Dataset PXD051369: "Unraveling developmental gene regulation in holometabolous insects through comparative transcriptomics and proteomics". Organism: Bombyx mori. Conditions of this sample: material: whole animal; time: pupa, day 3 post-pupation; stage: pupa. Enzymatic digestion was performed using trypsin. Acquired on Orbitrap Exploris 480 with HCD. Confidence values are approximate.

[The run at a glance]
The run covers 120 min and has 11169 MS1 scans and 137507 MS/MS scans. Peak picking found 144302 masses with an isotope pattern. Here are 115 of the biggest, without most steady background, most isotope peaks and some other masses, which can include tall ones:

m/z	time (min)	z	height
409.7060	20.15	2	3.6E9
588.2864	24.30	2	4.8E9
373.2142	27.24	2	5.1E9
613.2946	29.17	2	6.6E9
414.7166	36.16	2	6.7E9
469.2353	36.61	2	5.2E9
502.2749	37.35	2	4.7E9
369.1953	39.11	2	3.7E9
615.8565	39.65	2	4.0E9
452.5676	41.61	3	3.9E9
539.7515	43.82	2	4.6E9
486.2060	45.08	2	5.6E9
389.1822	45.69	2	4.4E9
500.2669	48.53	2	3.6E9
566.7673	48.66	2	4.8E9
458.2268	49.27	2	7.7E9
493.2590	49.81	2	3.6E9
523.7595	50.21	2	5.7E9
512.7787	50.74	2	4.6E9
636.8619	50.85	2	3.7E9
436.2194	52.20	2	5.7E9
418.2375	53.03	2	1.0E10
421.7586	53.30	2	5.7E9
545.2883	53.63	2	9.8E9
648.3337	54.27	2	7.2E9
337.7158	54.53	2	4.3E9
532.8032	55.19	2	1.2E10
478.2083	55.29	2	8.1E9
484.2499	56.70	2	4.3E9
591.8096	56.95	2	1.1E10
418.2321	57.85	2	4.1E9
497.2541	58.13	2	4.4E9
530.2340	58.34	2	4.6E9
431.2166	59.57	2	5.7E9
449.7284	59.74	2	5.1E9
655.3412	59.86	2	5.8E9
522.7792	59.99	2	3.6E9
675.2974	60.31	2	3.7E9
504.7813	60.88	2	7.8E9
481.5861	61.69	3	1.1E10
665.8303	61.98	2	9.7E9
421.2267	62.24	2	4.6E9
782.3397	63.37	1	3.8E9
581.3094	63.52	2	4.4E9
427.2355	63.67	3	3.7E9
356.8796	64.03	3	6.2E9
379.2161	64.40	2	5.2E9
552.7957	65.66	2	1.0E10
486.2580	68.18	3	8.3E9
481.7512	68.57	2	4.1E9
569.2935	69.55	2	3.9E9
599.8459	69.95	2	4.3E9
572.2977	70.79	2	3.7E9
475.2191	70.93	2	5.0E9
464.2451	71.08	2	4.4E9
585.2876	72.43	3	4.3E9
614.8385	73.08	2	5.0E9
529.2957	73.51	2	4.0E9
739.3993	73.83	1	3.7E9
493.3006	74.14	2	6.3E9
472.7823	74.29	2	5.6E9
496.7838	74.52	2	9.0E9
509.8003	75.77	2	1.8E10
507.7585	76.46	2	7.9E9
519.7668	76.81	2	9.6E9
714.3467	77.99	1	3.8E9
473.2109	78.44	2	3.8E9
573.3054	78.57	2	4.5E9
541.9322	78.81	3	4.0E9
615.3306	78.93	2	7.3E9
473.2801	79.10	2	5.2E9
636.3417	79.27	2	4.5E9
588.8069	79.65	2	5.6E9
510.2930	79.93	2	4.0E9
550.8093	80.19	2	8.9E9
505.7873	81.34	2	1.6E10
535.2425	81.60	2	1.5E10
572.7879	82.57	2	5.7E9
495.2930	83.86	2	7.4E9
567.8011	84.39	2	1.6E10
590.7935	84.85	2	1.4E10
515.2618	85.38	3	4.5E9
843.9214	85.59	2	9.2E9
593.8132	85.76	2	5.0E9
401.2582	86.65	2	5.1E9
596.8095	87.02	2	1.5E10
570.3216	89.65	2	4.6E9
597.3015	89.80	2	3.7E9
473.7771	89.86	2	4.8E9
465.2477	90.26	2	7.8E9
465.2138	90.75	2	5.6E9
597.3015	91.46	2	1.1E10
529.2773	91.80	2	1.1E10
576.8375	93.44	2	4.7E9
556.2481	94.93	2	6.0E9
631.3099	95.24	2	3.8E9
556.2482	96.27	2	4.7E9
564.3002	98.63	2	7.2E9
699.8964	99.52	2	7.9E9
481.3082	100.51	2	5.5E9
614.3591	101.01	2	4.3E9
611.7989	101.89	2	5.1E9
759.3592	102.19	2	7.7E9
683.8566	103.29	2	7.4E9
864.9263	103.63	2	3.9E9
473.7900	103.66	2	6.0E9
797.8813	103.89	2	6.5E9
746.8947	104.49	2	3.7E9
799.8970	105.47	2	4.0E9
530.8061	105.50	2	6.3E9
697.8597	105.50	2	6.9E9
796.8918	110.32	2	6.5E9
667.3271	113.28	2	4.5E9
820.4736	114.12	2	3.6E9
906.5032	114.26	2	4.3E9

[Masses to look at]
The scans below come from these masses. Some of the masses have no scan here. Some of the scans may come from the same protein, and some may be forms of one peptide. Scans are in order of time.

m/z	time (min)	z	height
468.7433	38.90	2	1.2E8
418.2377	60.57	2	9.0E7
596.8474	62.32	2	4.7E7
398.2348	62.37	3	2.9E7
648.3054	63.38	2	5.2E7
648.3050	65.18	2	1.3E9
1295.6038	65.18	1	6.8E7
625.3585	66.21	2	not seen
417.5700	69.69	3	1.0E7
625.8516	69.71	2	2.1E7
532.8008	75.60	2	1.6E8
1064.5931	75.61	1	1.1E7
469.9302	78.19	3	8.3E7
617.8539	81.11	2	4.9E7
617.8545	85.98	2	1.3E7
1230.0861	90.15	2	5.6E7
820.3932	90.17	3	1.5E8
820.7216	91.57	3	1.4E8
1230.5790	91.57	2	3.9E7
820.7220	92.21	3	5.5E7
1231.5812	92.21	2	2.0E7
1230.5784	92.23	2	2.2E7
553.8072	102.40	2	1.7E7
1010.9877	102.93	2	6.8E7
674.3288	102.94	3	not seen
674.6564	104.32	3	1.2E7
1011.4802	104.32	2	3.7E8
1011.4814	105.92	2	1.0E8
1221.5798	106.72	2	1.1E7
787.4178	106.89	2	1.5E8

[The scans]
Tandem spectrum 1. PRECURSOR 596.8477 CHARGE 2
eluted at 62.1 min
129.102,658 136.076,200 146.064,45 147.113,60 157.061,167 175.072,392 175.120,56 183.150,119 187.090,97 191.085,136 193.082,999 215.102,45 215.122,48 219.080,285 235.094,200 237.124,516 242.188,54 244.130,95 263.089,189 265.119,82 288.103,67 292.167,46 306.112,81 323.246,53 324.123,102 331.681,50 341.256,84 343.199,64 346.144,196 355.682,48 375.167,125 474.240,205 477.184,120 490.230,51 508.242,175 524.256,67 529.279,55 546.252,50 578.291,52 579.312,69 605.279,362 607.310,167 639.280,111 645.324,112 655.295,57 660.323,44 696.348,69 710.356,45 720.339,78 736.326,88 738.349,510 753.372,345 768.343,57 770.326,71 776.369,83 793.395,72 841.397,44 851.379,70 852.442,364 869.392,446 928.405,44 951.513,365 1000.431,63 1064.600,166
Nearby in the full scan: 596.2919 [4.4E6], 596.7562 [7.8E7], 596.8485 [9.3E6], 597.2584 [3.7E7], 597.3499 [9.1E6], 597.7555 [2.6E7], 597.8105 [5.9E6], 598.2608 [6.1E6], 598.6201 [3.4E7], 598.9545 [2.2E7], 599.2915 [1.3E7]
Peak labels:
- 136.076: immonium Y
- 175.120: y1
- 242.188: b2
- 323.246: b3-H2O
- 341.256: b3
- 696.348: y6
- 753.372: y7
- 852.442: y8
- 951.513: y9
- 1064.600: y10
First choice: KLVVGVAMYGR
Chance of being right: 0.99

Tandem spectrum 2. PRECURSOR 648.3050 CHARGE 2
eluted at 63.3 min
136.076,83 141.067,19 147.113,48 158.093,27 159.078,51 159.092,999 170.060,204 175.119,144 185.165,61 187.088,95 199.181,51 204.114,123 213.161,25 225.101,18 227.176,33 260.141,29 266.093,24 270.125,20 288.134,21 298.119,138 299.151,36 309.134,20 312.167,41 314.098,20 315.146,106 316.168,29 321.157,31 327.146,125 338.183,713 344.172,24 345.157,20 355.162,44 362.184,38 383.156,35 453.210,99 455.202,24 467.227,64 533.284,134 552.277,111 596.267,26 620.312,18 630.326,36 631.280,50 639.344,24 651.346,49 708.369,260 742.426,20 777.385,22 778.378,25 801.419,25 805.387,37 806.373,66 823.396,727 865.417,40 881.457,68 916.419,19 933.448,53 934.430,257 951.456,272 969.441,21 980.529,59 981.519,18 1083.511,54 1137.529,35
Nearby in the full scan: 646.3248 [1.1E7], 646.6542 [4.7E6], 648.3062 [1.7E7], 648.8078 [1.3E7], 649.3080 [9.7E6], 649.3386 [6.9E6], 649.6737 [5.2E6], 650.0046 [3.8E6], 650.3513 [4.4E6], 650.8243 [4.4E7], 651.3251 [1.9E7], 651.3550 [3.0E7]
Peak labels:
- 136.076: immonium Y
- 141.067: b2-H2O
- 158.093: y1-NH3
- 159.078: b2
- 159.092: immonium W
- 175.119: y1
- 260.141: TW-CO internal
- 270.125: TW-H2O internal
- 288.134: TW internal
- 315.146: WQ internal
- 321.157: y2-NH3
- 327.146: b3-H2O
- 338.183: y2
- 345.157: b3
- 453.210: y3
- 455.202: b4-H2O
- 467.227: y8-H2O²⁺
- 552.277: y4
- 651.346: y5
- 708.369: y6
- 805.387: y7-H2O
- 806.373: y7-NH3
- 823.396: y7
- 933.448: y8-H2O
- 934.430: y8-NH3
- 951.456: y8
- 1137.529: y9
First choice: GTWQDGVVDYR
Chance of being right: 0.99

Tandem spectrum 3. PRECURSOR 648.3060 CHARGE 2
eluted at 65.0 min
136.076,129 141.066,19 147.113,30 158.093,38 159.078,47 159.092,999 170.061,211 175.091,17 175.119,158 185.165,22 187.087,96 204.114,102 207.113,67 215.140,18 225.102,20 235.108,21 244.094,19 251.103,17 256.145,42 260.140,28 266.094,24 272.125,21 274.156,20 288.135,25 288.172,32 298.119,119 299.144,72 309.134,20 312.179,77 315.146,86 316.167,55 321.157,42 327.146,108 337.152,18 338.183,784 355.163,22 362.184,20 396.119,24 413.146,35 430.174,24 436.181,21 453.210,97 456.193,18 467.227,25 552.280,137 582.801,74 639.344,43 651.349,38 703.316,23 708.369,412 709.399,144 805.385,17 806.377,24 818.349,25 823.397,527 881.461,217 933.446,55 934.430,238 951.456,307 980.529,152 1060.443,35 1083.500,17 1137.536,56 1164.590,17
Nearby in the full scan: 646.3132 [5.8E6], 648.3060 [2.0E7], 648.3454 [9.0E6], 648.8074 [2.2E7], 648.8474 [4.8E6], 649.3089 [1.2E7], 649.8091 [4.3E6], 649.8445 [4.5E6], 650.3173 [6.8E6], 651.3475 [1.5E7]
Same precursor as scan 2, but 2 min later. Recurring here: that scan's y2, y3, y4, y5, y6, y7, y8 and y9.
Peak labels:
- 136.076: immonium Y
- 141.066: b2-H2O
- 158.093: y1-NH3
- 159.078: b2
- 159.092: immonium W
- 175.119: y1
- 244.094: QD internal
- 260.140: TW-CO internal
- 272.125: DGV internal
- 288.135: TW internal
- 315.146: WQ internal
- 321.157: y2-NH3
- 327.146: b3-H2O
- 338.183: y2
- 430.174: WQD internal
- 436.181: y3-NH3
- 453.210: y3
- 456.193: b4-NH3
- 467.227: y8-H2O²⁺
- 552.280: y4
- 651.349: y5
- 708.369: y6
- 805.385: y7-H2O
- 806.377: y7-NH3
- 823.397: y7
- 933.446: y8-H2O
- 934.430: y8-NH3
- 951.456: y8
- 1137.536: y9
First choice: GTWQDGVVDYR
Chance of being right: 0.99

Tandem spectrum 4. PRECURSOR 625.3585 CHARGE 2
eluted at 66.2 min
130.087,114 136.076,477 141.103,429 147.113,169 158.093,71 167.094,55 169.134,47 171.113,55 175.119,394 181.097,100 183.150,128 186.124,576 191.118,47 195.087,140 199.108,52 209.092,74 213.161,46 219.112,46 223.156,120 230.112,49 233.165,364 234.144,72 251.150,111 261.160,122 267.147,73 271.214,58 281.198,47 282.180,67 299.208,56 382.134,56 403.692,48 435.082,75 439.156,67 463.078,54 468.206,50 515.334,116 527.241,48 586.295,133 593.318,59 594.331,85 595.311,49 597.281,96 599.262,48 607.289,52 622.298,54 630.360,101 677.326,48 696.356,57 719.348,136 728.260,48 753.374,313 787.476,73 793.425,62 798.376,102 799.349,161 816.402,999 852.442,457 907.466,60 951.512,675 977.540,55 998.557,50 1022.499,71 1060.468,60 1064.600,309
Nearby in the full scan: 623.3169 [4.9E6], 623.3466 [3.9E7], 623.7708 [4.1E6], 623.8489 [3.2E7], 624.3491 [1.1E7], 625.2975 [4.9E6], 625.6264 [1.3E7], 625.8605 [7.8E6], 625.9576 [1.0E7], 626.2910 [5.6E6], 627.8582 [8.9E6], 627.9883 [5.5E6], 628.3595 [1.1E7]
Compared with scan 1, the neutral mass is about 57.02 Da heavier. The peaks in common include scan 1's y1, y6, y7, y8, y9 and y10. Moved by the same mass: scan 1's b2 to 299.208.
Peak labels:
- 136.076: immonium Y
- 158.093: y1-NH3
- 175.119: y1
- 271.214: a2
- 281.198: b2-H2O
- 282.180: b2-NH3
- 299.208: b2
- 597.281: y5
- 696.356: y6
- 753.374: y7
- 852.442: y8
- 951.512: y9
- 1064.600: y10
First choice: K[+57.0215]LVVGVAMYGR
Chance of being right: 0.80
Next best: [+57.0215]-KLVVGVAMYGR (0.05)
Positional isomers that this scan does not fully resolve.

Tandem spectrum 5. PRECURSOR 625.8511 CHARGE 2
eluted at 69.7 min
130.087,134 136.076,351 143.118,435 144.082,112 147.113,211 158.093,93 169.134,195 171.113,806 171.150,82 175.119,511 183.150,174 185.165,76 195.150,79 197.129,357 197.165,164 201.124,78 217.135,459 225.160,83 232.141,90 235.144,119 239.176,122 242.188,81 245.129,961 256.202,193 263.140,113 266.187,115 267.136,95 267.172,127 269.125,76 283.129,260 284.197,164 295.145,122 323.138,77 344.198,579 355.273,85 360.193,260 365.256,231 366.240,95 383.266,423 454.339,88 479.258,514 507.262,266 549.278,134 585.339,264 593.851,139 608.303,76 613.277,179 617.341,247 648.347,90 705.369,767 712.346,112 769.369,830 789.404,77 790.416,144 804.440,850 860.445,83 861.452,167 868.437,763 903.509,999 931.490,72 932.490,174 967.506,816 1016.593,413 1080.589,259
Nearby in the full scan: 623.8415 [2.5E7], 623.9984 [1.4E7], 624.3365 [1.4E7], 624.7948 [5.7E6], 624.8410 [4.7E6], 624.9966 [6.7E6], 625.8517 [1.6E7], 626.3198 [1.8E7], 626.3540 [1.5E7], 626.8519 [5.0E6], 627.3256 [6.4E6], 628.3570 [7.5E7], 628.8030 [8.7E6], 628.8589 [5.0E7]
Peak labels:
- 136.076: immonium Y
- 143.118: a1
- 158.093: y1-NH3
- 171.113: b1
- 175.119: y1
- 232.141: y2
- 256.202: a2
- 266.187: b2-H2O
- 267.172: b2-NH3
- 284.197: b2
- 355.273: a3
- 365.256: b3-H2O
- 366.240: b3-NH3
- 383.266: b3
- 549.278: y5-CH4SO
- 593.851: precursor-CH4SO²⁺
- 613.277: y5
- 617.341: precursor-NH3²⁺
- 648.347: y6-CH4SO
- 705.369: y7-CH4SO
- 712.346: y6
- 769.369: y7
- 804.440: y8-CH4SO
- 868.437: y8
- 903.509: y9-CH4SO
- 967.506: y9
- 1016.593: y10-CH4SO
- 1080.589: y10
First choice: [+42.0106]-KLVVGVAM[+15.9949]YGR
Chance of being right: 0.90

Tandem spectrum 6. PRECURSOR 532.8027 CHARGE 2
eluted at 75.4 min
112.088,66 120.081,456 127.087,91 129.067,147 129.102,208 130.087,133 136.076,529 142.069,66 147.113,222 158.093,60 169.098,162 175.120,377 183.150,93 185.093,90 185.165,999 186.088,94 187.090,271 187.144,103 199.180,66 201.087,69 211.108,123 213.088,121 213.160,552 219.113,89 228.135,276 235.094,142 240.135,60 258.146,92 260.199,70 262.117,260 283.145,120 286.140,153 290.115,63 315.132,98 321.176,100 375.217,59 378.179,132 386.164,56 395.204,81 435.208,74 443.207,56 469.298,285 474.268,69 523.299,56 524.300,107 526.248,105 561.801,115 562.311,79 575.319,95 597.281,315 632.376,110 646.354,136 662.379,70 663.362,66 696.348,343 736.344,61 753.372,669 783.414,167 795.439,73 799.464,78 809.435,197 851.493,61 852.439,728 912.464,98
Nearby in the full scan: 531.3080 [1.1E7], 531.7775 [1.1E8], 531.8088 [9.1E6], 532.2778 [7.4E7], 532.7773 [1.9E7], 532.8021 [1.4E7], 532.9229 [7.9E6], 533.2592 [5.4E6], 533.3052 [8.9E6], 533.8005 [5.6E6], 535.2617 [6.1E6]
Compared with scan 1, this peptide measures about 128.09 Da lighter. The peaks in common include that scan's y1, y6, y7 and y8. Shifted by that mass: scan 1's b3 to 213.160 (b2 here).
Peak labels:
- 112.088: immonium R-NH3
- 136.076: immonium Y
- 158.093: y1-NH3
- 175.120: y1
- 185.165: a2
- 213.160: b2
- 228.135: GVA internal
- 378.179: y3-NH3
- 395.204: y3
- 526.248: y4
- 597.281: y5
- 696.348: y6
- 736.344: y7-NH3
- 753.372: y7
- 852.439: y8
First choice: LVVGVAMYGR
Chance of being right: 0.99
Looks chimeric with: MMPDPLEHATGLER/3 at m/z 532.92, with y4 474.268, y5 575.319, y6 646.354, y7 783.414

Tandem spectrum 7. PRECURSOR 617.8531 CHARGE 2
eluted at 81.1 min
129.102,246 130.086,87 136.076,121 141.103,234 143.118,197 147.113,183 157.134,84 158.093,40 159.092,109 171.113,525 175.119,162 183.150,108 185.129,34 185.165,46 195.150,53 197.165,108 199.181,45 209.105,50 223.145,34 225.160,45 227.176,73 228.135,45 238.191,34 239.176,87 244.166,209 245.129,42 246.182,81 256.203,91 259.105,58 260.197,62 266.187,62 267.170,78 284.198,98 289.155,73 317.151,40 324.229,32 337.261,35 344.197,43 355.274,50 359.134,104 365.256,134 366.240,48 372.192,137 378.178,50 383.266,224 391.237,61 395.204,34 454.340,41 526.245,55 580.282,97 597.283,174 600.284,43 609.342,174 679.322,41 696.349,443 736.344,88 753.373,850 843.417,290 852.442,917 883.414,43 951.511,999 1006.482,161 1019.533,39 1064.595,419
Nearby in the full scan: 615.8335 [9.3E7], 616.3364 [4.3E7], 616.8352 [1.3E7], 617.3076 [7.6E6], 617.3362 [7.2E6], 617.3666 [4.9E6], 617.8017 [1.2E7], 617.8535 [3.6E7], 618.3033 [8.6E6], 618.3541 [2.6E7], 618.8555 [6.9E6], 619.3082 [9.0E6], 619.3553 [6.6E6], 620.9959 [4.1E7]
Relative to scan 5, this peptide measures about 16.00 Da lighter. Recurring here: scan 5's b1, b2, b3 and y1. Shifted by that mass: that scan's y5 to 597.283, y6 to 696.349, y7 to 753.373, y8 to 852.442, y9 to 951.511.
Peak labels:
- 136.076: immonium Y
- 143.118: a1
- 158.093: y1-NH3
- 171.113: b1
- 175.119: y1
- 228.135: GVA internal
- 256.203: a2
- 266.187: b2-H2O
- 267.170: b2-NH3
- 284.198: b2
- 355.274: a3
- 365.256: b3-H2O
- 366.240: b3-NH3
- 378.178: y3-NH3
- 383.266: b3
- 395.204: y3
- 526.245: y4
- 597.283: y5
- 609.342: precursor-NH3²⁺
- 679.322: y6-NH3
- 696.349: y6
- 736.344: y7-NH3
- 753.373: y7
- 852.442: y8
- 951.511: y9
- 1064.595: y10
First choice: [+42.0106]-KLVVGVAMYGR
Chance of being right: 0.90

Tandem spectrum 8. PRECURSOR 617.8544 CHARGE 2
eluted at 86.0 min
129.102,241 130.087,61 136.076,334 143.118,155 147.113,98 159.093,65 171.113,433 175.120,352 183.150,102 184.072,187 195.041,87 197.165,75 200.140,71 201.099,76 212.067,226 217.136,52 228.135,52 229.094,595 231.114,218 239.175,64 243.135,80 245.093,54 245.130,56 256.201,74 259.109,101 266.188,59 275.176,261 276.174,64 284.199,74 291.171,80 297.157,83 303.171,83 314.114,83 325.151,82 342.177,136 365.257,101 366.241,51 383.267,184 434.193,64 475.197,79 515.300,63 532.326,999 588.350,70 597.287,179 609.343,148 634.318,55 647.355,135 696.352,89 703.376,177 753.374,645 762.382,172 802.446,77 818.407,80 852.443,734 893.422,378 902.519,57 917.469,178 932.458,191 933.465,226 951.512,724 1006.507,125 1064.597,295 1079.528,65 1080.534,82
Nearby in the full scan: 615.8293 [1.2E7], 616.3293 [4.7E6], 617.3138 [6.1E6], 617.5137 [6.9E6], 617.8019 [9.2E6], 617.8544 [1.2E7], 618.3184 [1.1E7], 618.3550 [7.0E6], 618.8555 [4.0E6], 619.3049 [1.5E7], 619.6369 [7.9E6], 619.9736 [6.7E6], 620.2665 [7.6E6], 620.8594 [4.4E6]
Same precursor as scan 7, but 5 min later. Recurring here: scan 7's b3, y1, y5, y6, y7, y8, y9 and y10.
Peak labels:
- 136.076: immonium Y
- 143.118: a1
- 171.113: b1
- 175.120: y1
- 228.135: GVA internal
- 256.201: a2
- 266.188: b2-H2O
- 284.199: b2
- 365.257: b3-H2O
- 366.241: b3-NH3
- 383.267: b3
- 597.287: y5
- 609.343: precursor-NH3²⁺
- 696.352: y6
- 753.374: y7
- 852.443: y8
- 951.512: y9
- 1064.597: y10
First choice: [+42.0106]-KLVVGVAMYGR
Chance of being right: 0.90

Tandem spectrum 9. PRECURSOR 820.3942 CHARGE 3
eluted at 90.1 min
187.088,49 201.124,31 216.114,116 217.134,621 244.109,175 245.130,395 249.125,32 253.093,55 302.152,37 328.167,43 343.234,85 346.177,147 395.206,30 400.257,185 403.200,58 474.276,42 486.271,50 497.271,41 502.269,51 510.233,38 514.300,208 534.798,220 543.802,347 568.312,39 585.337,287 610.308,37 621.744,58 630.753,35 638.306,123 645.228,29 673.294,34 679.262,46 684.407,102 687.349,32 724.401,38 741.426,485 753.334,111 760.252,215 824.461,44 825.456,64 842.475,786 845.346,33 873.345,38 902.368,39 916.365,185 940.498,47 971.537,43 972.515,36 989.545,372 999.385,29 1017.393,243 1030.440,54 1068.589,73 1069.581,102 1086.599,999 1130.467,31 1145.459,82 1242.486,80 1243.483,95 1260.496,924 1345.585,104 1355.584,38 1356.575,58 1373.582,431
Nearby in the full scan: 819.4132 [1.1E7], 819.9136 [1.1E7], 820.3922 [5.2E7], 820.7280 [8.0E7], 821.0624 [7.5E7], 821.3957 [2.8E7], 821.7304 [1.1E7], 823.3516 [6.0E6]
Peak labels:
- 216.114: a2
- 217.134: PF-CO internal
- 244.109: b2
- 245.130: PF internal
- 249.125: FT internal
- 253.093: HD internal
- 328.167: PFT-H2O internal
- 343.234: y3
- 346.177: PFT internal
- 395.206: TGVH internal
- 400.257: y4
- 403.200: PFTG internal
- 486.271: y10-H2O²⁺
- 497.271: y5-NH3
- 502.269: PFTGV internal
- 514.300: y5
- 534.798: y11-H2O²⁺
- 543.802: y11²⁺
- 568.312: y6-NH3
- 585.337: y6
- 610.308: a6
- 621.744: b11-H2O²⁺
- 630.753: b11²⁺
- 638.306: b6
- 684.407: y7
- 724.401: y8-NH3
- 741.426: y8
- 753.334: b7
- 824.461: y9-H2O
- 825.456: y9-NH3
- 842.475: y9
- 971.537: y10-H2O
- 972.515: y10-NH3
- 989.545: y10
- 1030.440: b9
- 1068.589: y11-H2O
- 1086.599: y11
- 1145.459: b10
- 1242.486: b11-H2O
- 1243.483: b11-H2O isotope
- 1260.496: b11
- 1345.585: a12
- 1373.582: b12
First choice: GWTGVHDYNDDIPFTGVANGPVK
Chance of being right: 0.99

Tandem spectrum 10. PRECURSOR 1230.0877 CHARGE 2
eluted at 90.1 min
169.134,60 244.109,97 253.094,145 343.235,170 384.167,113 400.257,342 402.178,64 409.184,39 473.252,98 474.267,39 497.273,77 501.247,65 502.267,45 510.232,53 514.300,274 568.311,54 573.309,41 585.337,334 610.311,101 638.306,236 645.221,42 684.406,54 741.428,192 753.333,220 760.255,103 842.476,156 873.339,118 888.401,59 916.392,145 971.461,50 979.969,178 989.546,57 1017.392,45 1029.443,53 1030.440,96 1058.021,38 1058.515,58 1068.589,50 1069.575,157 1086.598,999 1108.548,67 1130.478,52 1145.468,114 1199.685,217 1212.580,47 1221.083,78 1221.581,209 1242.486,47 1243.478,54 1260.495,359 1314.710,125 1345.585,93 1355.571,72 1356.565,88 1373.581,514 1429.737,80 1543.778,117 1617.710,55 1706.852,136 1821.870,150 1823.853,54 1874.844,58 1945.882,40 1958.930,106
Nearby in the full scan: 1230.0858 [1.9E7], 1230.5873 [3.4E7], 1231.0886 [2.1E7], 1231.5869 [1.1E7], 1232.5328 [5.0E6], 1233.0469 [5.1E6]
Same neutral mass as scan 9, in a different charge state and at about the same time. Shared peaks include scan 9's y4, y5, y6, y7, y8, y9, y10 and y11.
Peak labels:
- 244.109: b2
- 253.094: HD internal
- 343.235: y3
- 384.167: b4-H2O
- 400.257: y4
- 402.178: b4
- 409.184: GVHD internal
- 473.252: a5
- 497.273: y5-NH3
- 501.247: b5
- 502.267: PFTGV internal
- 514.300: y5
- 568.311: y6-NH3
- 573.309: PFTGVA internal
- 585.337: y6
- 610.311: a6
- 638.306: b6
- 684.406: y7
- 741.428: y8
- 753.333: b7
- 842.476: y9
- 888.401: a8
- 916.392: b8
- 971.461: y18-NH3²⁺
- 979.969: y18²⁺
- 989.546: y10
- 1030.440: b9
- 1058.021: y20²⁺
- 1058.515: y20²⁺ isotope
- 1068.589: y11-H2O
- 1069.575: y11-NH3
- 1086.598: y11
- 1145.468: b10
- 1199.685: y12
- 1221.083: precursor-H2O²⁺
- 1221.581: precursor-NH3²⁺
- 1242.486: b11-H2O
- 1243.478: b11-NH3
- 1260.495: b11
- 1314.710: y13
- 1345.585: a12
- 1355.571: b12-H2O
- 1356.565: b12-NH3
- 1373.581: b12
- 1429.737: y14
- 1543.778: y15
- 1617.710: b14
- 1706.852: y16
- 1821.870: y17
- 1874.844: b17
- 1945.882: b18
- 1958.930: y18
First choice: GWTGVHDYNDDIPFTGVANGPVK
Chance of being right: 0.99

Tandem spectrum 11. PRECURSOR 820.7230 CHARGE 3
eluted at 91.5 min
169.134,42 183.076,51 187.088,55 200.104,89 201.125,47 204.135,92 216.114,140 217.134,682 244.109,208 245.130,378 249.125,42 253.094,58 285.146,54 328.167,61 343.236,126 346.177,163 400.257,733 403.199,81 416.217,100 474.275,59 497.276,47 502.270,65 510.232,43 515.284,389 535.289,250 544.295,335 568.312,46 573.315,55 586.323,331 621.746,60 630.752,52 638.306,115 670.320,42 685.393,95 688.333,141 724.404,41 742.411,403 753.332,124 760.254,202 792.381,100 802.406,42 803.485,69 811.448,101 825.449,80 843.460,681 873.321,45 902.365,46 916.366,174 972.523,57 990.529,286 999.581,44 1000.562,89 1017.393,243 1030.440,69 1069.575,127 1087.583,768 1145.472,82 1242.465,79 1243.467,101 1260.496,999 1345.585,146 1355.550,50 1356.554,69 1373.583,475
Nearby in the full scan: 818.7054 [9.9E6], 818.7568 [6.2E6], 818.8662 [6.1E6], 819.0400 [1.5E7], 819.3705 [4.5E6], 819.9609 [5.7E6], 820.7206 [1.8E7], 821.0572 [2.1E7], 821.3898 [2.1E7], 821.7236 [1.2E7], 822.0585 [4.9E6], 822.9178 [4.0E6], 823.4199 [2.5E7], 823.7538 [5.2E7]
Compared with scan 10, the neutral mass is about 0.99 Da heavier. The peaks in common include scan 10's b6, b7, b9, b10, b11, b12, y3 and y4. Moved by the same mass: that scan's y5 to 515.284, y6 to 586.323, y7 to 685.393, y8 to 742.411, y9 to 843.460.
Peak labels:
- 216.114: a2
- 217.134: PF-CO internal
- 244.109: b2
- 245.130: PF internal
- 249.125: FT internal
- 253.094: HD internal
- 328.167: PFT-H2O internal
- 343.236: y3
- 346.177: PFT internal
- 400.257: y4
- 403.199: PFTG internal
- 502.270: PFTGV internal
- 515.284: y5
- 535.289: y11-H2O²⁺
- 544.295: y11²⁺
- 586.323: y6
- 621.746: b11-H2O²⁺
- 630.752: b11²⁺
- 638.306: b6
- 685.393: y7
- 742.411: y8
- 753.332: b7
- 825.449: y9-H2O
- 843.460: y9
- 972.523: y10-H2O
- 990.529: y10
- 1030.440: b9
- 1069.575: y11-H2O
- 1087.583: y11
- 1145.472: b10
- 1243.467: b11-NH3
- 1260.496: b11
- 1345.585: a12
- 1356.554: b12-NH3
- 1373.583: b12
First choice: GWTGVHDYNDDIPFTGVAN[+0.9840]GPVK
Chance of being right: 0.99

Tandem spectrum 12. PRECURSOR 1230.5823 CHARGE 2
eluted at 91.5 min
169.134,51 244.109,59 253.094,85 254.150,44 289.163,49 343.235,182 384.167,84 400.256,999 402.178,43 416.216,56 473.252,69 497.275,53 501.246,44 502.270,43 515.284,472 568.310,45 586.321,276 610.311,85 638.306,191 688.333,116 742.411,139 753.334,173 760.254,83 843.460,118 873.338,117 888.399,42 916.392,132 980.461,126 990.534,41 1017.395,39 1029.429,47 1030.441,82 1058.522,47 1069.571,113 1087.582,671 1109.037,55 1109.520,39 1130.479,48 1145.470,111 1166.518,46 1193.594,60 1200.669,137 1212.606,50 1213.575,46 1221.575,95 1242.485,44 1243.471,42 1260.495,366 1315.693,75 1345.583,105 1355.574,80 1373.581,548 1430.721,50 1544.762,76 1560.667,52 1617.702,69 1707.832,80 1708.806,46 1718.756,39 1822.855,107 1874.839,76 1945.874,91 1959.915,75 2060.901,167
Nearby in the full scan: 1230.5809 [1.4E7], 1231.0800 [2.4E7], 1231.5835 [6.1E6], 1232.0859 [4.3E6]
Same neutral mass as scan 11, at another charge and at about the same time. The peaks in common include that scan's y3, y4, y5, y6, y8, y9, y10 and y11.
Peak labels:
- 244.109: b2
- 253.094: HD internal
- 254.150: GPV internal
- 343.235: y3
- 384.167: b4-H2O
- 400.256: y4
- 402.178: b4
- 473.252: a5
- 501.246: b5
- 502.270: PFTGV internal
- 515.284: y5
- 586.321: y6
- 610.311: a6
- 638.306: b6
- 742.411: y8
- 753.334: b7
- 843.460: y9
- 888.399: a8
- 916.392: b8
- 980.461: y18²⁺
- 990.534: y10
- 1030.441: b9
- 1069.571: y11-H2O
- 1087.582: y11
- 1109.037: y21²⁺
- 1145.470: b10
- 1200.669: y12
- 1221.575: precursor-H2O²⁺
- 1242.485: b11-H2O
- 1243.471: b11-NH3
- 1260.495: b11
- 1315.693: y13
- 1345.583: a12
- 1355.574: b12-H2O
- 1373.581: b12
- 1430.721: y14
- 1544.762: y15
- 1617.702: b14
- 1707.832: y16
- 1718.756: b15
- 1822.855: y17
- 1874.839: b17
- 1945.874: b18
- 1959.915: y18
- 2060.901: b19
First choice: GWTGVHDYNDDIPFTGVAN[+0.9840]GPVK
Chance of being right: 0.99

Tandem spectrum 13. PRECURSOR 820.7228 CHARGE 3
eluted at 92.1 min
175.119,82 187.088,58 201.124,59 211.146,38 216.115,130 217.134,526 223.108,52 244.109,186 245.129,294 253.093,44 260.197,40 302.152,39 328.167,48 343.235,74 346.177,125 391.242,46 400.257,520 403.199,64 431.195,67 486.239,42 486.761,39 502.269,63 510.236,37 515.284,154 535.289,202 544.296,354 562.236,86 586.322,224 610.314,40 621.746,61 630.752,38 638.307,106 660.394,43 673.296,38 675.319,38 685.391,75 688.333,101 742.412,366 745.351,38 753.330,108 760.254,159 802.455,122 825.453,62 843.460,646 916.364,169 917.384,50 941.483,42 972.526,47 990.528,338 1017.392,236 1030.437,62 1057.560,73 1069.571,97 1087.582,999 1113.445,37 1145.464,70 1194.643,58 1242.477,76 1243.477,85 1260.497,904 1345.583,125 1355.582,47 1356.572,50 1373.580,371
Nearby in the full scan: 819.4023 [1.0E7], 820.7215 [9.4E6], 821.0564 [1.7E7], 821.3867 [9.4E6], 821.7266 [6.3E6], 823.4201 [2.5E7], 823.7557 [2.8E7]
Same precursor as scan 11. Recurring here: that scan's y5, y6, y7, y8, y9, y10, y11 and y11²⁺.
Peak labels:
- 211.146: IP internal
- 216.115: a2
- 217.134: PF-CO internal
- 244.109: b2
- 245.129: PF internal
- 253.093: HD internal
- 328.167: PFT-H2O internal
- 343.235: y3
- 346.177: PFT internal
- 400.257: y4
- 403.199: PFTG internal
- 486.761: y10-H2O²⁺
- 502.269: PFTGV internal
- 515.284: y5
- 535.289: y11-H2O²⁺
- 544.296: y11²⁺
- 586.322: y6
- 610.314: a6
- 621.746: b11-H2O²⁺
- 630.752: b11²⁺
- 638.307: b6
- 685.391: y7
- 742.412: y8
- 753.330: b7
- 825.453: y9-H2O
- 843.460: y9
- 972.526: y10-H2O
- 990.528: y10
- 1030.437: b9
- 1069.571: y11-H2O
- 1087.582: y11
- 1145.464: b10
- 1242.477: b11-H2O
- 1243.477: b11-NH3
- 1260.497: b11
- 1345.583: a12
- 1373.580: b12
First choice: GWTGVHDYNDDIPFTGVAN[+0.9840]GPVK
Chance of being right: 0.99

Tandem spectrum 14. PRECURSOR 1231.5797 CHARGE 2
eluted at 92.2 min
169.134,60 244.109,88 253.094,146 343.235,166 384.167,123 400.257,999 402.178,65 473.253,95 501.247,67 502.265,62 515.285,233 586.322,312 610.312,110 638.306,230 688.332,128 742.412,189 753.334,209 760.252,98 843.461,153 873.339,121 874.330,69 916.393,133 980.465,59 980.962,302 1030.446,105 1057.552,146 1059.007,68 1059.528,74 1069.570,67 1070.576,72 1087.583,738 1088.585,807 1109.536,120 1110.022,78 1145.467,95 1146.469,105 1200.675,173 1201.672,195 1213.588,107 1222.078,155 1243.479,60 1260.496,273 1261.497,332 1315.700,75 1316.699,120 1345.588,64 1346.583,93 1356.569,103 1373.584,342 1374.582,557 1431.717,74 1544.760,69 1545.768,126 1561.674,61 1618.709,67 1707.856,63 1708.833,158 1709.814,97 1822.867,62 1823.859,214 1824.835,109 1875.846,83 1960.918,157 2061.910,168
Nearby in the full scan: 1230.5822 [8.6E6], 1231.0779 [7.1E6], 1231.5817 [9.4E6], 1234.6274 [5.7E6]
Peak labels:
- 244.109: b2
- 253.094: HD internal
- 343.235: y3
- 384.167: b4-H2O
- 400.257: y4
- 402.178: b4
- 473.253: a5
- 501.247: b5
- 502.265: PFTGV internal
- 515.285: y5
- 586.322: y6
- 610.312: a6
- 638.306: b6
- 742.412: y8
- 753.334: b7
- 843.461: y9
- 916.393: b8
- 980.465: y18²⁺
- 980.962: y18²⁺ isotope
- 1030.446: b9
- 1069.570: y11-H2O
- 1070.576: y11-H2O isotope
- 1087.583: y11
- 1088.585: y11 isotope
- 1145.467: b10
- 1146.469: b10 isotope
- 1200.675: y12
- 1201.672: y12 isotope
- 1222.078: precursor-NH3²⁺
- 1243.479: b11-NH3
- 1260.496: b11
- 1261.497: b11 isotope
- 1315.700: y13
- 1316.699: y13 isotope
- 1345.588: a12
- 1346.583: a12 isotope
- 1373.584: b12
- 1374.582: b12 isotope
- 1544.760: y15
- 1545.768: y15 isotope
- 1822.867: y17
- 1823.859: y17 isotope
First choice: GWTGVHDYNDDIPFTGVAN[+0.9840]GPVK via the M+2 peak
Chance of being right: 0.90

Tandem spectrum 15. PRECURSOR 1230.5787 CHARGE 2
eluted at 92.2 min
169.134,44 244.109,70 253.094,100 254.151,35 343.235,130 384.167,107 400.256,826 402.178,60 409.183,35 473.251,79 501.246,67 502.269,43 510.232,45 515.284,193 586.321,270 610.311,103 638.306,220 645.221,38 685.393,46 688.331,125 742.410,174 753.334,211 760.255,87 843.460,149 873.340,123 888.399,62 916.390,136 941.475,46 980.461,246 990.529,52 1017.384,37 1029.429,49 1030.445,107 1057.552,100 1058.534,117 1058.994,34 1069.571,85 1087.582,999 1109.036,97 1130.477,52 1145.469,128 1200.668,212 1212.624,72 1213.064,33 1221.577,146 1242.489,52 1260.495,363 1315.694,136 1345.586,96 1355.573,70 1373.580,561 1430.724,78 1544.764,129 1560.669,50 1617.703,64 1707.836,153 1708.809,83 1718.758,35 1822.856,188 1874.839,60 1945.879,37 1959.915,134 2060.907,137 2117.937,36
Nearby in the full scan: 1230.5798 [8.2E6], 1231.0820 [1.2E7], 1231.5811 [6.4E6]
The same neutral mass as scan 13, in a different charge state and at about the same time. Recurring here: that scan's y4, y5, y6, y7, y8, y9, y10 and y11.
Peak labels:
- 244.109: b2
- 253.094: HD internal
- 254.151: GPV internal
- 343.235: y3
- 384.167: b4-H2O
- 400.256: y4
- 402.178: b4
- 409.183: GVHD internal
- 473.251: a5
- 501.246: b5
- 502.269: PFTGV internal
- 515.284: y5
- 586.321: y6
- 610.311: a6
- 638.306: b6
- 685.393: y7
- 742.410: y8
- 753.334: b7
- 843.460: y9
- 888.399: a8
- 916.390: b8
- 980.461: y18²⁺
- 990.529: y10
- 1030.445: b9
- 1069.571: y11-H2O
- 1087.582: y11
- 1109.036: y21²⁺
- 1145.469: b10
- 1200.668: y12
- 1221.577: precursor-H2O²⁺
- 1242.489: b11-H2O
- 1260.495: b11
- 1315.694: y13
- 1345.586: a12
- 1355.573: b12-H2O
- 1373.580: b12
- 1430.724: y14
- 1544.764: y15
- 1617.703: b14
- 1707.836: y16
- 1718.758: b15
- 1822.856: y17
- 1874.839: b17
- 1945.879: b18
- 1959.915: y18
- 2060.907: b19
- 2117.937: b20
First choice: GWTGVHDYNDDIPFTGVAN[+0.9840]GPVK
Chance of being right: 0.99

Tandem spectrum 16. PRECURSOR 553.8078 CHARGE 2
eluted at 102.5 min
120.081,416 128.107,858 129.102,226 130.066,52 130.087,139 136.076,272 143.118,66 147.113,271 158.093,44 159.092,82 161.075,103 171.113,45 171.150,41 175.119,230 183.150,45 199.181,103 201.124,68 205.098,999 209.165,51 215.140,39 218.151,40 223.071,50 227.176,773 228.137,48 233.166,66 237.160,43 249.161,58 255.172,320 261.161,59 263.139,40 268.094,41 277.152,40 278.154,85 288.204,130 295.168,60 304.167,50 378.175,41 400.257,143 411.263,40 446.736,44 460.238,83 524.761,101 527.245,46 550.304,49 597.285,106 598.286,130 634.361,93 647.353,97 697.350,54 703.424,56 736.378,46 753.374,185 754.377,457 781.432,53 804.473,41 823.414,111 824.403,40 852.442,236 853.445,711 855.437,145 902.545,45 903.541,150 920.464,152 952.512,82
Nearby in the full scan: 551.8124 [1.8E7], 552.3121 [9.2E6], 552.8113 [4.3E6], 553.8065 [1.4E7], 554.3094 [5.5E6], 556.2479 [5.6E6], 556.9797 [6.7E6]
Against scan 6, the neutral mass is about 42.01 Da heavier. The peaks in common include that scan's y1, y5, y7 and y8. Moved by the same mass: that scan's b2 to 255.172.
Peak labels:
- 128.107: a1
- 136.076: immonium Y
- 158.093: y1-NH3
- 175.119: y1
- 227.176: a2
- 228.137: GVA internal
- 237.160: b2-H2O
- 255.172: b2
- 378.175: y3-NH3
- 411.263: b4
- 597.285: y5
- 753.374: y7
- 852.442: y8
First choice: [+42.0106]-LVVGVAMYGR
Chance of being right: 0.80
Next best: something unlisted (0.20)

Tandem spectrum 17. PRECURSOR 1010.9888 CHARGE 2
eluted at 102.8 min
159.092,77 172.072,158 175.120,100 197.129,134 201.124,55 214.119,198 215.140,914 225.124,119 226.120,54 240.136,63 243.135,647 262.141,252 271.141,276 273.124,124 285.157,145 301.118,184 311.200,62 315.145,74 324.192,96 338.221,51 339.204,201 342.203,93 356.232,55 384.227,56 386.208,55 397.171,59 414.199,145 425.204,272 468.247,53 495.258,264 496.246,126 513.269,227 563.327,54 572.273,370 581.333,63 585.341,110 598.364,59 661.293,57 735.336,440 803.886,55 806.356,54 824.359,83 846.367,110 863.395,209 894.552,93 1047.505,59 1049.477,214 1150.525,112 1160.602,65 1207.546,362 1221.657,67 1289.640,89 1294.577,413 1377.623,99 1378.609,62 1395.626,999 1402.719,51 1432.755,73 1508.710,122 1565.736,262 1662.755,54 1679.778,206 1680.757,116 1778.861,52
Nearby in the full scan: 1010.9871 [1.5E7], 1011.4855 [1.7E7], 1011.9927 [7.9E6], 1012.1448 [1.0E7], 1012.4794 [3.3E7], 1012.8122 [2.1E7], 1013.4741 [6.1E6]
Peak labels:
- 159.092: immonium W
- 172.072: NG internal
- 214.119: VN internal
- 215.140: a2
- 225.124: b2-H2O
- 243.135: b2
- 262.141: y2
- 271.141: VNG internal
- 285.157: NGI internal
- 315.145: WQ internal
- 324.192: b3-H2O
- 342.203: b3
- 384.227: IVNG internal
- 425.204: y3
- 495.258: b5-H2O
- 496.246: b5-NH3
- 513.269: b5
- 572.273: y4
- 735.336: y5
- 846.367: y6-NH3
- 863.395: y6
- 1049.477: y7
- 1150.525: y8
- 1207.546: y9
- 1294.577: y10
- 1377.623: y11-H2O
- 1378.609: y11-NH3
- 1395.626: y11
- 1508.710: y12
- 1565.736: y13
- 1662.755: y14-NH3
- 1679.778: y14
First choice: EIVNGITSGTWQYFYDK
Chance of being right: 0.99

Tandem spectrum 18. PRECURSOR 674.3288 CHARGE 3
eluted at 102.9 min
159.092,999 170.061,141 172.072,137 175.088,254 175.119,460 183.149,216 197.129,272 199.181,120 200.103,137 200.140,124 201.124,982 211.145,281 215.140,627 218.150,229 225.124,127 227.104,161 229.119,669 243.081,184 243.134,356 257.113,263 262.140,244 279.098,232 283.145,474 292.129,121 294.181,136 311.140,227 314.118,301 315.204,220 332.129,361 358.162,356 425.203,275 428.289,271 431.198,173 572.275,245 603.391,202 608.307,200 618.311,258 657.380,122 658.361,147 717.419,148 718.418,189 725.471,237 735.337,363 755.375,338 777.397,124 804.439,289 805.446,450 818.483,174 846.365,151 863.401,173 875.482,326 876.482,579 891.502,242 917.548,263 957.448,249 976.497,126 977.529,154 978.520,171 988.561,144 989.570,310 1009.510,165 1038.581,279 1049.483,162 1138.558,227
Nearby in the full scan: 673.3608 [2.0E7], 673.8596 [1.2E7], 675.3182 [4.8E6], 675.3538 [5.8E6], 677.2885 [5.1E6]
Same neutral mass as scan 17, at another charge and at about the same time. The peaks in common include scan 17's b2, y2, y3, y4, y5, y6 and y7.
Peak labels:
- 159.092: immonium W
- 215.140: a2
- 225.124: b2-H2O
- 243.134: b2
- 262.140: y2
- 425.203: y3
- 572.275: y4
- 735.337: y5
- 846.365: y6-NH3
- 863.401: y6
- 1049.483: y7
First choice: EIVNGITSGTWQYFYDK
Chance of being right: 0.90

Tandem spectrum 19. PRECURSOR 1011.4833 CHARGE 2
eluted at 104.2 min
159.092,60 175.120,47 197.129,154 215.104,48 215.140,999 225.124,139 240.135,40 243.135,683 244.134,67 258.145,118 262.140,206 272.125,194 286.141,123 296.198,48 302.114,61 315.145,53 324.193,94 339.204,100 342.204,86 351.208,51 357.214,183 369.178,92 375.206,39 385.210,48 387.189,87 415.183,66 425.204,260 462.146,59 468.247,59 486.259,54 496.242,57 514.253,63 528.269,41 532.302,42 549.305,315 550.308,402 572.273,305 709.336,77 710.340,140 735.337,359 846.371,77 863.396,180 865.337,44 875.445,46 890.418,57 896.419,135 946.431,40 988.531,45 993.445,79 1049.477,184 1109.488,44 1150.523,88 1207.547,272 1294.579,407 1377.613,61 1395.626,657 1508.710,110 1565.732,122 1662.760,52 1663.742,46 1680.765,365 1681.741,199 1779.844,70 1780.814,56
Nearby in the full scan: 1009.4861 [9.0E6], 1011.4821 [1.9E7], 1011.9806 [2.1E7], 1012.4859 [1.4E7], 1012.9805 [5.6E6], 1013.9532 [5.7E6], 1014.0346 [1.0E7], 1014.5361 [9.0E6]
Compared with scan 18, this peptide measures about 0.99 Da heavier. Shared peaks include that scan's b2, y2, y3, y4, y5, y6 and y7.
Peak labels:
- 159.092: immonium W
- 215.104: VN[+0.9840] internal
- 215.140: a2
- 225.124: b2-H2O
- 243.135: b2
- 262.140: y2
- 272.125: VN[+0.9840]G internal
- 286.141: N[+0.9840]GI internal
- 315.145: WQ internal
- 324.193: b3-H2O
- 342.204: b3
- 385.210: IVN[+0.9840]G internal
- 387.189: N[+0.9840]GIT internal
- 425.204: y3
- 486.259: a5
- 496.242: b5-H2O
- 514.253: b5
- 572.273: y4
- 735.337: y5
- 846.371: y6-NH3
- 863.396: y6
- 890.418: y15²⁺
- 1049.477: y7
- 1150.523: y8
- 1207.547: y9
- 1294.579: y10
- 1377.613: y11-H2O
- 1395.626: y11
- 1508.710: y12
- 1565.732: y13
- 1662.760: y14-H2O
- 1663.742: y14-NH3
- 1680.765: y14
First choice: EIVN[+0.9840]GITSGTWQYFYDK
Chance of being right: 0.99

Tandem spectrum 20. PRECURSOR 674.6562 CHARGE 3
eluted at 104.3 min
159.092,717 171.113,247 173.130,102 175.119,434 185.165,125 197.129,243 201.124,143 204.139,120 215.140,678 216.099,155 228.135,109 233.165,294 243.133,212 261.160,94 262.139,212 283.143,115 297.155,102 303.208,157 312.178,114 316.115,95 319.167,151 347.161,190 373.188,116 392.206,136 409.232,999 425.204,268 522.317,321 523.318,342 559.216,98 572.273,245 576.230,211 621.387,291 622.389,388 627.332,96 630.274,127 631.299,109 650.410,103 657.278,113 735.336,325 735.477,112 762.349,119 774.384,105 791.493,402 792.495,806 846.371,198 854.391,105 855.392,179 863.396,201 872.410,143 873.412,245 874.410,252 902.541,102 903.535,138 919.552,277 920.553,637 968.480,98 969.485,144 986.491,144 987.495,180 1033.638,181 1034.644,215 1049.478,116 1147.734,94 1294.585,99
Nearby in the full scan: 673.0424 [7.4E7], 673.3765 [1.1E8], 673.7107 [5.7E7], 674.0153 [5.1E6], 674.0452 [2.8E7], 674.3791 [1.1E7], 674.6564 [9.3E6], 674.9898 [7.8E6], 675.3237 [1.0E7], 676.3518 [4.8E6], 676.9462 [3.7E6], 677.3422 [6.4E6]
The same neutral mass as scan 19, at another charge and at about the same time. Shared peaks include that scan's b2, y2, y3, y4, y5, y6, y7 and y10.
Peak labels:
- 159.092: immonium W
- 215.140: a2
- 243.133: b2
- 262.139: y2
- 425.204: y3
- 572.273: y4
- 627.332: b6
- 735.336: y5
- 846.371: y6-NH3
- 863.396: y6
- 1049.478: y7
- 1294.585: y10
First choice: EIVN[+0.9840]GITSGTWQYFYDK
Chance of being right: 0.95

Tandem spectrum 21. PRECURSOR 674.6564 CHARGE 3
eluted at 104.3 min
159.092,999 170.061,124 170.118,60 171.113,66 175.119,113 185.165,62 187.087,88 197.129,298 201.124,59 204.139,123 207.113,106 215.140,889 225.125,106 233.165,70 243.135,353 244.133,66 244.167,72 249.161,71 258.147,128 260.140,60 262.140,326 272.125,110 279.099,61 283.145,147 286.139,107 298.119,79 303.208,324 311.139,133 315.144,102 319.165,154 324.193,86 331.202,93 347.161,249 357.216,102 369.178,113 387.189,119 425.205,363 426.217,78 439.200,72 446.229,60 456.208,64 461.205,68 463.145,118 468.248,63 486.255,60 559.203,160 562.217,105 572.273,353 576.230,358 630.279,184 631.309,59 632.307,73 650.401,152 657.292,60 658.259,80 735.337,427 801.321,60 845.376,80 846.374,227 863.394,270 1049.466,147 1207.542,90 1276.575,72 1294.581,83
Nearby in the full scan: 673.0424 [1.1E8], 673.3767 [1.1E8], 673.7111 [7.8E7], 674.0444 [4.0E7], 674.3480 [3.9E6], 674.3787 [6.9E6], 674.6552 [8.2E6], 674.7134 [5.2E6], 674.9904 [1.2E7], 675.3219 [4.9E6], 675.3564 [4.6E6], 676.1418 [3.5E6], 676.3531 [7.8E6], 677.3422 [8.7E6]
Same precursor as scan 20 and at about the same time. Recurring here: that scan's b2, y2, y3, y4, y5, y6, y7 and y10.
Peak labels:
- 159.092: immonium W
- 171.113: GI internal
- 215.140: a2
- 225.125: b2-H2O
- 243.135: b2
- 244.133: y2-H2O
- 262.140: y2
- 272.125: VN[+0.9840]G internal
- 279.099: YD internal
- 283.145: YF-CO internal
- 286.139: N[+0.9840]GI internal
- 311.139: YF internal
- 315.144: WQ internal
- 324.193: b3-H2O
- 387.189: N[+0.9840]GIT internal
- 425.205: y3
- 439.200: QYF internal
- 572.273: y4
- 735.337: y5
- 846.374: y6-NH3
- 863.394: y6
- 1049.466: y7
- 1207.542: y9
- 1276.575: y10-H2O
- 1294.581: y10
First choice: EIVN[+0.9840]GITSGTWQYFYDK
Chance of being right: 0.95

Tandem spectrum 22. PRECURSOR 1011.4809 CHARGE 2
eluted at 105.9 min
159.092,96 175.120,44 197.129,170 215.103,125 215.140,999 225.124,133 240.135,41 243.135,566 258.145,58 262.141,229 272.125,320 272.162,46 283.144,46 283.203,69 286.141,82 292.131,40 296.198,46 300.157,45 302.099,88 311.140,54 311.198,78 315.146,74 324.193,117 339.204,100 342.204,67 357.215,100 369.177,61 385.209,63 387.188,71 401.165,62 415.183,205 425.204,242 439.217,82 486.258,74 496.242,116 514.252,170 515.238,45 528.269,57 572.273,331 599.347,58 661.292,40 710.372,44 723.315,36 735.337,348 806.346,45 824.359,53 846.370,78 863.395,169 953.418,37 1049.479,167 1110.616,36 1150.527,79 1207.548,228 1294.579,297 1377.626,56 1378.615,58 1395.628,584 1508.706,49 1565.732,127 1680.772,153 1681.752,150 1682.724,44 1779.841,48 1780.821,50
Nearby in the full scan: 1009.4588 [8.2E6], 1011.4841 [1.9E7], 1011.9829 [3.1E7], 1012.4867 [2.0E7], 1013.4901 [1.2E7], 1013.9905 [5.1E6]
Same neutral mass as scan 21, in a different charge state, but 2 min later. The peaks in common include scan 21's y2, y3, y4, y5, y6, y7, y9 and y10.
Peak labels:
- 159.092: immonium W
- 215.103: VN[+0.9840] internal
- 215.140: a2
- 225.124: b2-H2O
- 243.135: b2
- 262.141: y2
- 272.125: VN[+0.9840]G internal
- 272.162: GIT internal
- 283.144: YF-CO internal
- 286.141: N[+0.9840]GI internal
- 292.131: QY internal
- 311.140: YF internal
- 315.146: WQ internal
- 324.193: b3-H2O
- 342.204: b3
- 385.209: IVN[+0.9840]G internal
- 387.188: N[+0.9840]GIT internal
- 425.204: y3
- 439.217: b4-H2O
- 486.258: a5
- 496.242: b5-H2O
- 514.252: b5
- 572.273: y4
- 710.372: b7-H2O
- 735.337: y5
- 846.370: y6-NH3
- 863.395: y6
- 1049.479: y7
- 1150.527: y8
- 1207.548: y9
- 1294.579: y10
- 1377.626: y11-H2O
- 1395.628: y11
- 1508.706: y12
- 1565.732: y13
- 1680.772: y14
- 1779.841: y15
First choice: EIVN[+0.9840]GITSGTWQYFYDK
Chance of being right: 0.99

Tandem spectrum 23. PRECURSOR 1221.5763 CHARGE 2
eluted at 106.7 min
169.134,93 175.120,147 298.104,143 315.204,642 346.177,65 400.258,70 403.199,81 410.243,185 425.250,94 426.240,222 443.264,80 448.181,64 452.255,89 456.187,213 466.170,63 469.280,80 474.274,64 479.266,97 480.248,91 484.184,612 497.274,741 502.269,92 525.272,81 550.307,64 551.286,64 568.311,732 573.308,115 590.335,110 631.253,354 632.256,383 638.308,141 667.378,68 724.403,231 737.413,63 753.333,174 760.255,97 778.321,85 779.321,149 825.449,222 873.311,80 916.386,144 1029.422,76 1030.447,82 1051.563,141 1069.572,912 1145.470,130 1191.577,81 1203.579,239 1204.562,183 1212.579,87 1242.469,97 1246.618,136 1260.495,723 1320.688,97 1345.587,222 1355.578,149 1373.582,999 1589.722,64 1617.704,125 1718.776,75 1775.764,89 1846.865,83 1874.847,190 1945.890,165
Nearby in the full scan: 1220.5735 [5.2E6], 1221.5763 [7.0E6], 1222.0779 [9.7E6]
Compared with scan 9, this peptide measures about 17.02 Da lighter. Shared peaks include scan 9's b6, b7, b9, b10, b11, b12 and y4. Moved by the same mass: that scan's y5 to 497.274, y6 to 568.311, y7 to 667.378, y8 to 724.403, y9 to 825.449.
Peak labels:
- 346.177: PFT internal
- 400.258: y4
- 403.199: PFTG internal
- 480.248: y5-NH3
- 497.274: y5
- 502.269: PFTGV internal
- 551.286: y6-NH3
- 568.311: y6
- 573.308: PFTGVA internal
- 638.308: b6
- 667.378: y7
- 724.403: y8
- 753.333: b7
- 825.449: y9
- 1030.447: b9
- 1051.563: y11-H2O
- 1069.572: y11
- 1145.470: b10
- 1212.579: precursor-H2O²⁺
- 1260.495: b11
- 1345.587: a12
- 1355.578: b12-H2O
- 1373.582: b12
- 1617.704: b14
- 1775.764: b16
- 1874.847: b17
- 1945.890: b18
First choice: GWTGVHDYNDDIPFTGVAN[-17.0265]GPVK
Chance of being right: 0.90

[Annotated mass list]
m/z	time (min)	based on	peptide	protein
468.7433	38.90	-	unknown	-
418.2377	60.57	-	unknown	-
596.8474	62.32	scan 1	KLVVGVAMYGR	GH18 domain-containing protein (A0A8R2LVZ8)
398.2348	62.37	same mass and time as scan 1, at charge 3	KLVVGVAMYGR	GH18 domain-containing protein (A0A8R2LVZ8)
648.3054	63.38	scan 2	GTWQDGVVDYR	GH18 domain-containing protein (A0A8R2LVZ8)
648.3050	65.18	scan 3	GTWQDGVVDYR	GH18 domain-containing protein (A0A8R2LVZ8)
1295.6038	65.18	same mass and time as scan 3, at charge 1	GTWQDGVVDYR	GH18 domain-containing protein (A0A8R2LVZ8)
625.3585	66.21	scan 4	K[+57.0215]LVVGVAMYGR (site uncertain)	GH18 domain-containing protein (A0A8R2LVZ8)
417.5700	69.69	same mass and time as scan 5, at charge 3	[+42.0106]-KLVVGVAM[+15.9949]YGR	GH18 domain-containing protein (A0A8R2LVZ8)
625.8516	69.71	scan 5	[+42.0106]-KLVVGVAM[+15.9949]YGR	GH18 domain-containing protein (A0A8R2LVZ8)
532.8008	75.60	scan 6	LVVGVAMYGR	GH18 domain-containing protein (A0A8R2LVZ8)
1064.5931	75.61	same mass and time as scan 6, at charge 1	LVVGVAMYGR	GH18 domain-containing protein (A0A8R2LVZ8)
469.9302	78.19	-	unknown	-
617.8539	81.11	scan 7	[+42.0106]-KLVVGVAMYGR	GH18 domain-containing protein (A0A8R2LVZ8)
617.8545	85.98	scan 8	[+42.0106]-KLVVGVAMYGR	GH18 domain-containing protein (A0A8R2LVZ8)
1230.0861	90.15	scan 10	GWTGVHDYNDDIPFTGVANGPVK	GH18 domain-containing protein (A0A8R2LVZ8)
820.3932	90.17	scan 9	GWTGVHDYNDDIPFTGVANGPVK	GH18 domain-containing protein (A0A8R2LVZ8)
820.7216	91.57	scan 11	GWTGVHDYNDDIPFTGVAN[+0.9840]GPVK	GH18 domain-containing protein (A0A8R2LVZ8)
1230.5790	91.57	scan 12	GWTGVHDYNDDIPFTGVAN[+0.9840]GPVK	GH18 domain-containing protein (A0A8R2LVZ8)
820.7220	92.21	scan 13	GWTGVHDYNDDIPFTGVAN[+0.9840]GPVK	GH18 domain-containing protein (A0A8R2LVZ8)
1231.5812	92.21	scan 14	GWTGVHDYNDDIPFTGVAN[+0.9840]GPVK via the M+2 peak	GH18 domain-containing protein (A0A8R2LVZ8)
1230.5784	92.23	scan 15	GWTGVHDYNDDIPFTGVAN[+0.9840]GPVK	GH18 domain-containing protein (A0A8R2LVZ8)
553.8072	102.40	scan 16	[+42.0106]-LVVGVAMYGR (uncertain)	GH18 domain-containing protein (A0A8R2LVZ8), if the peptide is right
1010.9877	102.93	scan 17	EIVNGITSGTWQYFYDK	GH18 domain-containing protein (A0A8R2LVZ8)
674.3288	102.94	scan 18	EIVNGITSGTWQYFYDK	GH18 domain-containing protein (A0A8R2LVZ8)
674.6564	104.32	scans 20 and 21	EIVN[+0.9840]GITSGTWQYFYDK	GH18 domain-containing protein (A0A8R2LVZ8)
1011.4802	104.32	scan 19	EIVN[+0.9840]GITSGTWQYFYDK	GH18 domain-containing protein (A0A8R2LVZ8)
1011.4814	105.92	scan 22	EIVN[+0.9840]GITSGTWQYFYDK	GH18 domain-containing protein (A0A8R2LVZ8)
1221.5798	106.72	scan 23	GWTGVHDYNDDIPFTGVAN[-17.0265]GPVK	GH18 domain-containing protein (A0A8R2LVZ8)
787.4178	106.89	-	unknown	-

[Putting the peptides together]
- Scans 1, 2, 3, 4, 5, 6, 7, 8, 9, 10, 11, 12, 13, 14, 15, 17, 18, 19, 20, 21, 22 and 23: 5 peptides of GH18 domain-containing protein (100141460, A0A8R2LVZ8). These scans cover residues 469-530 of its 593 residues. Scan 16 may belong here too.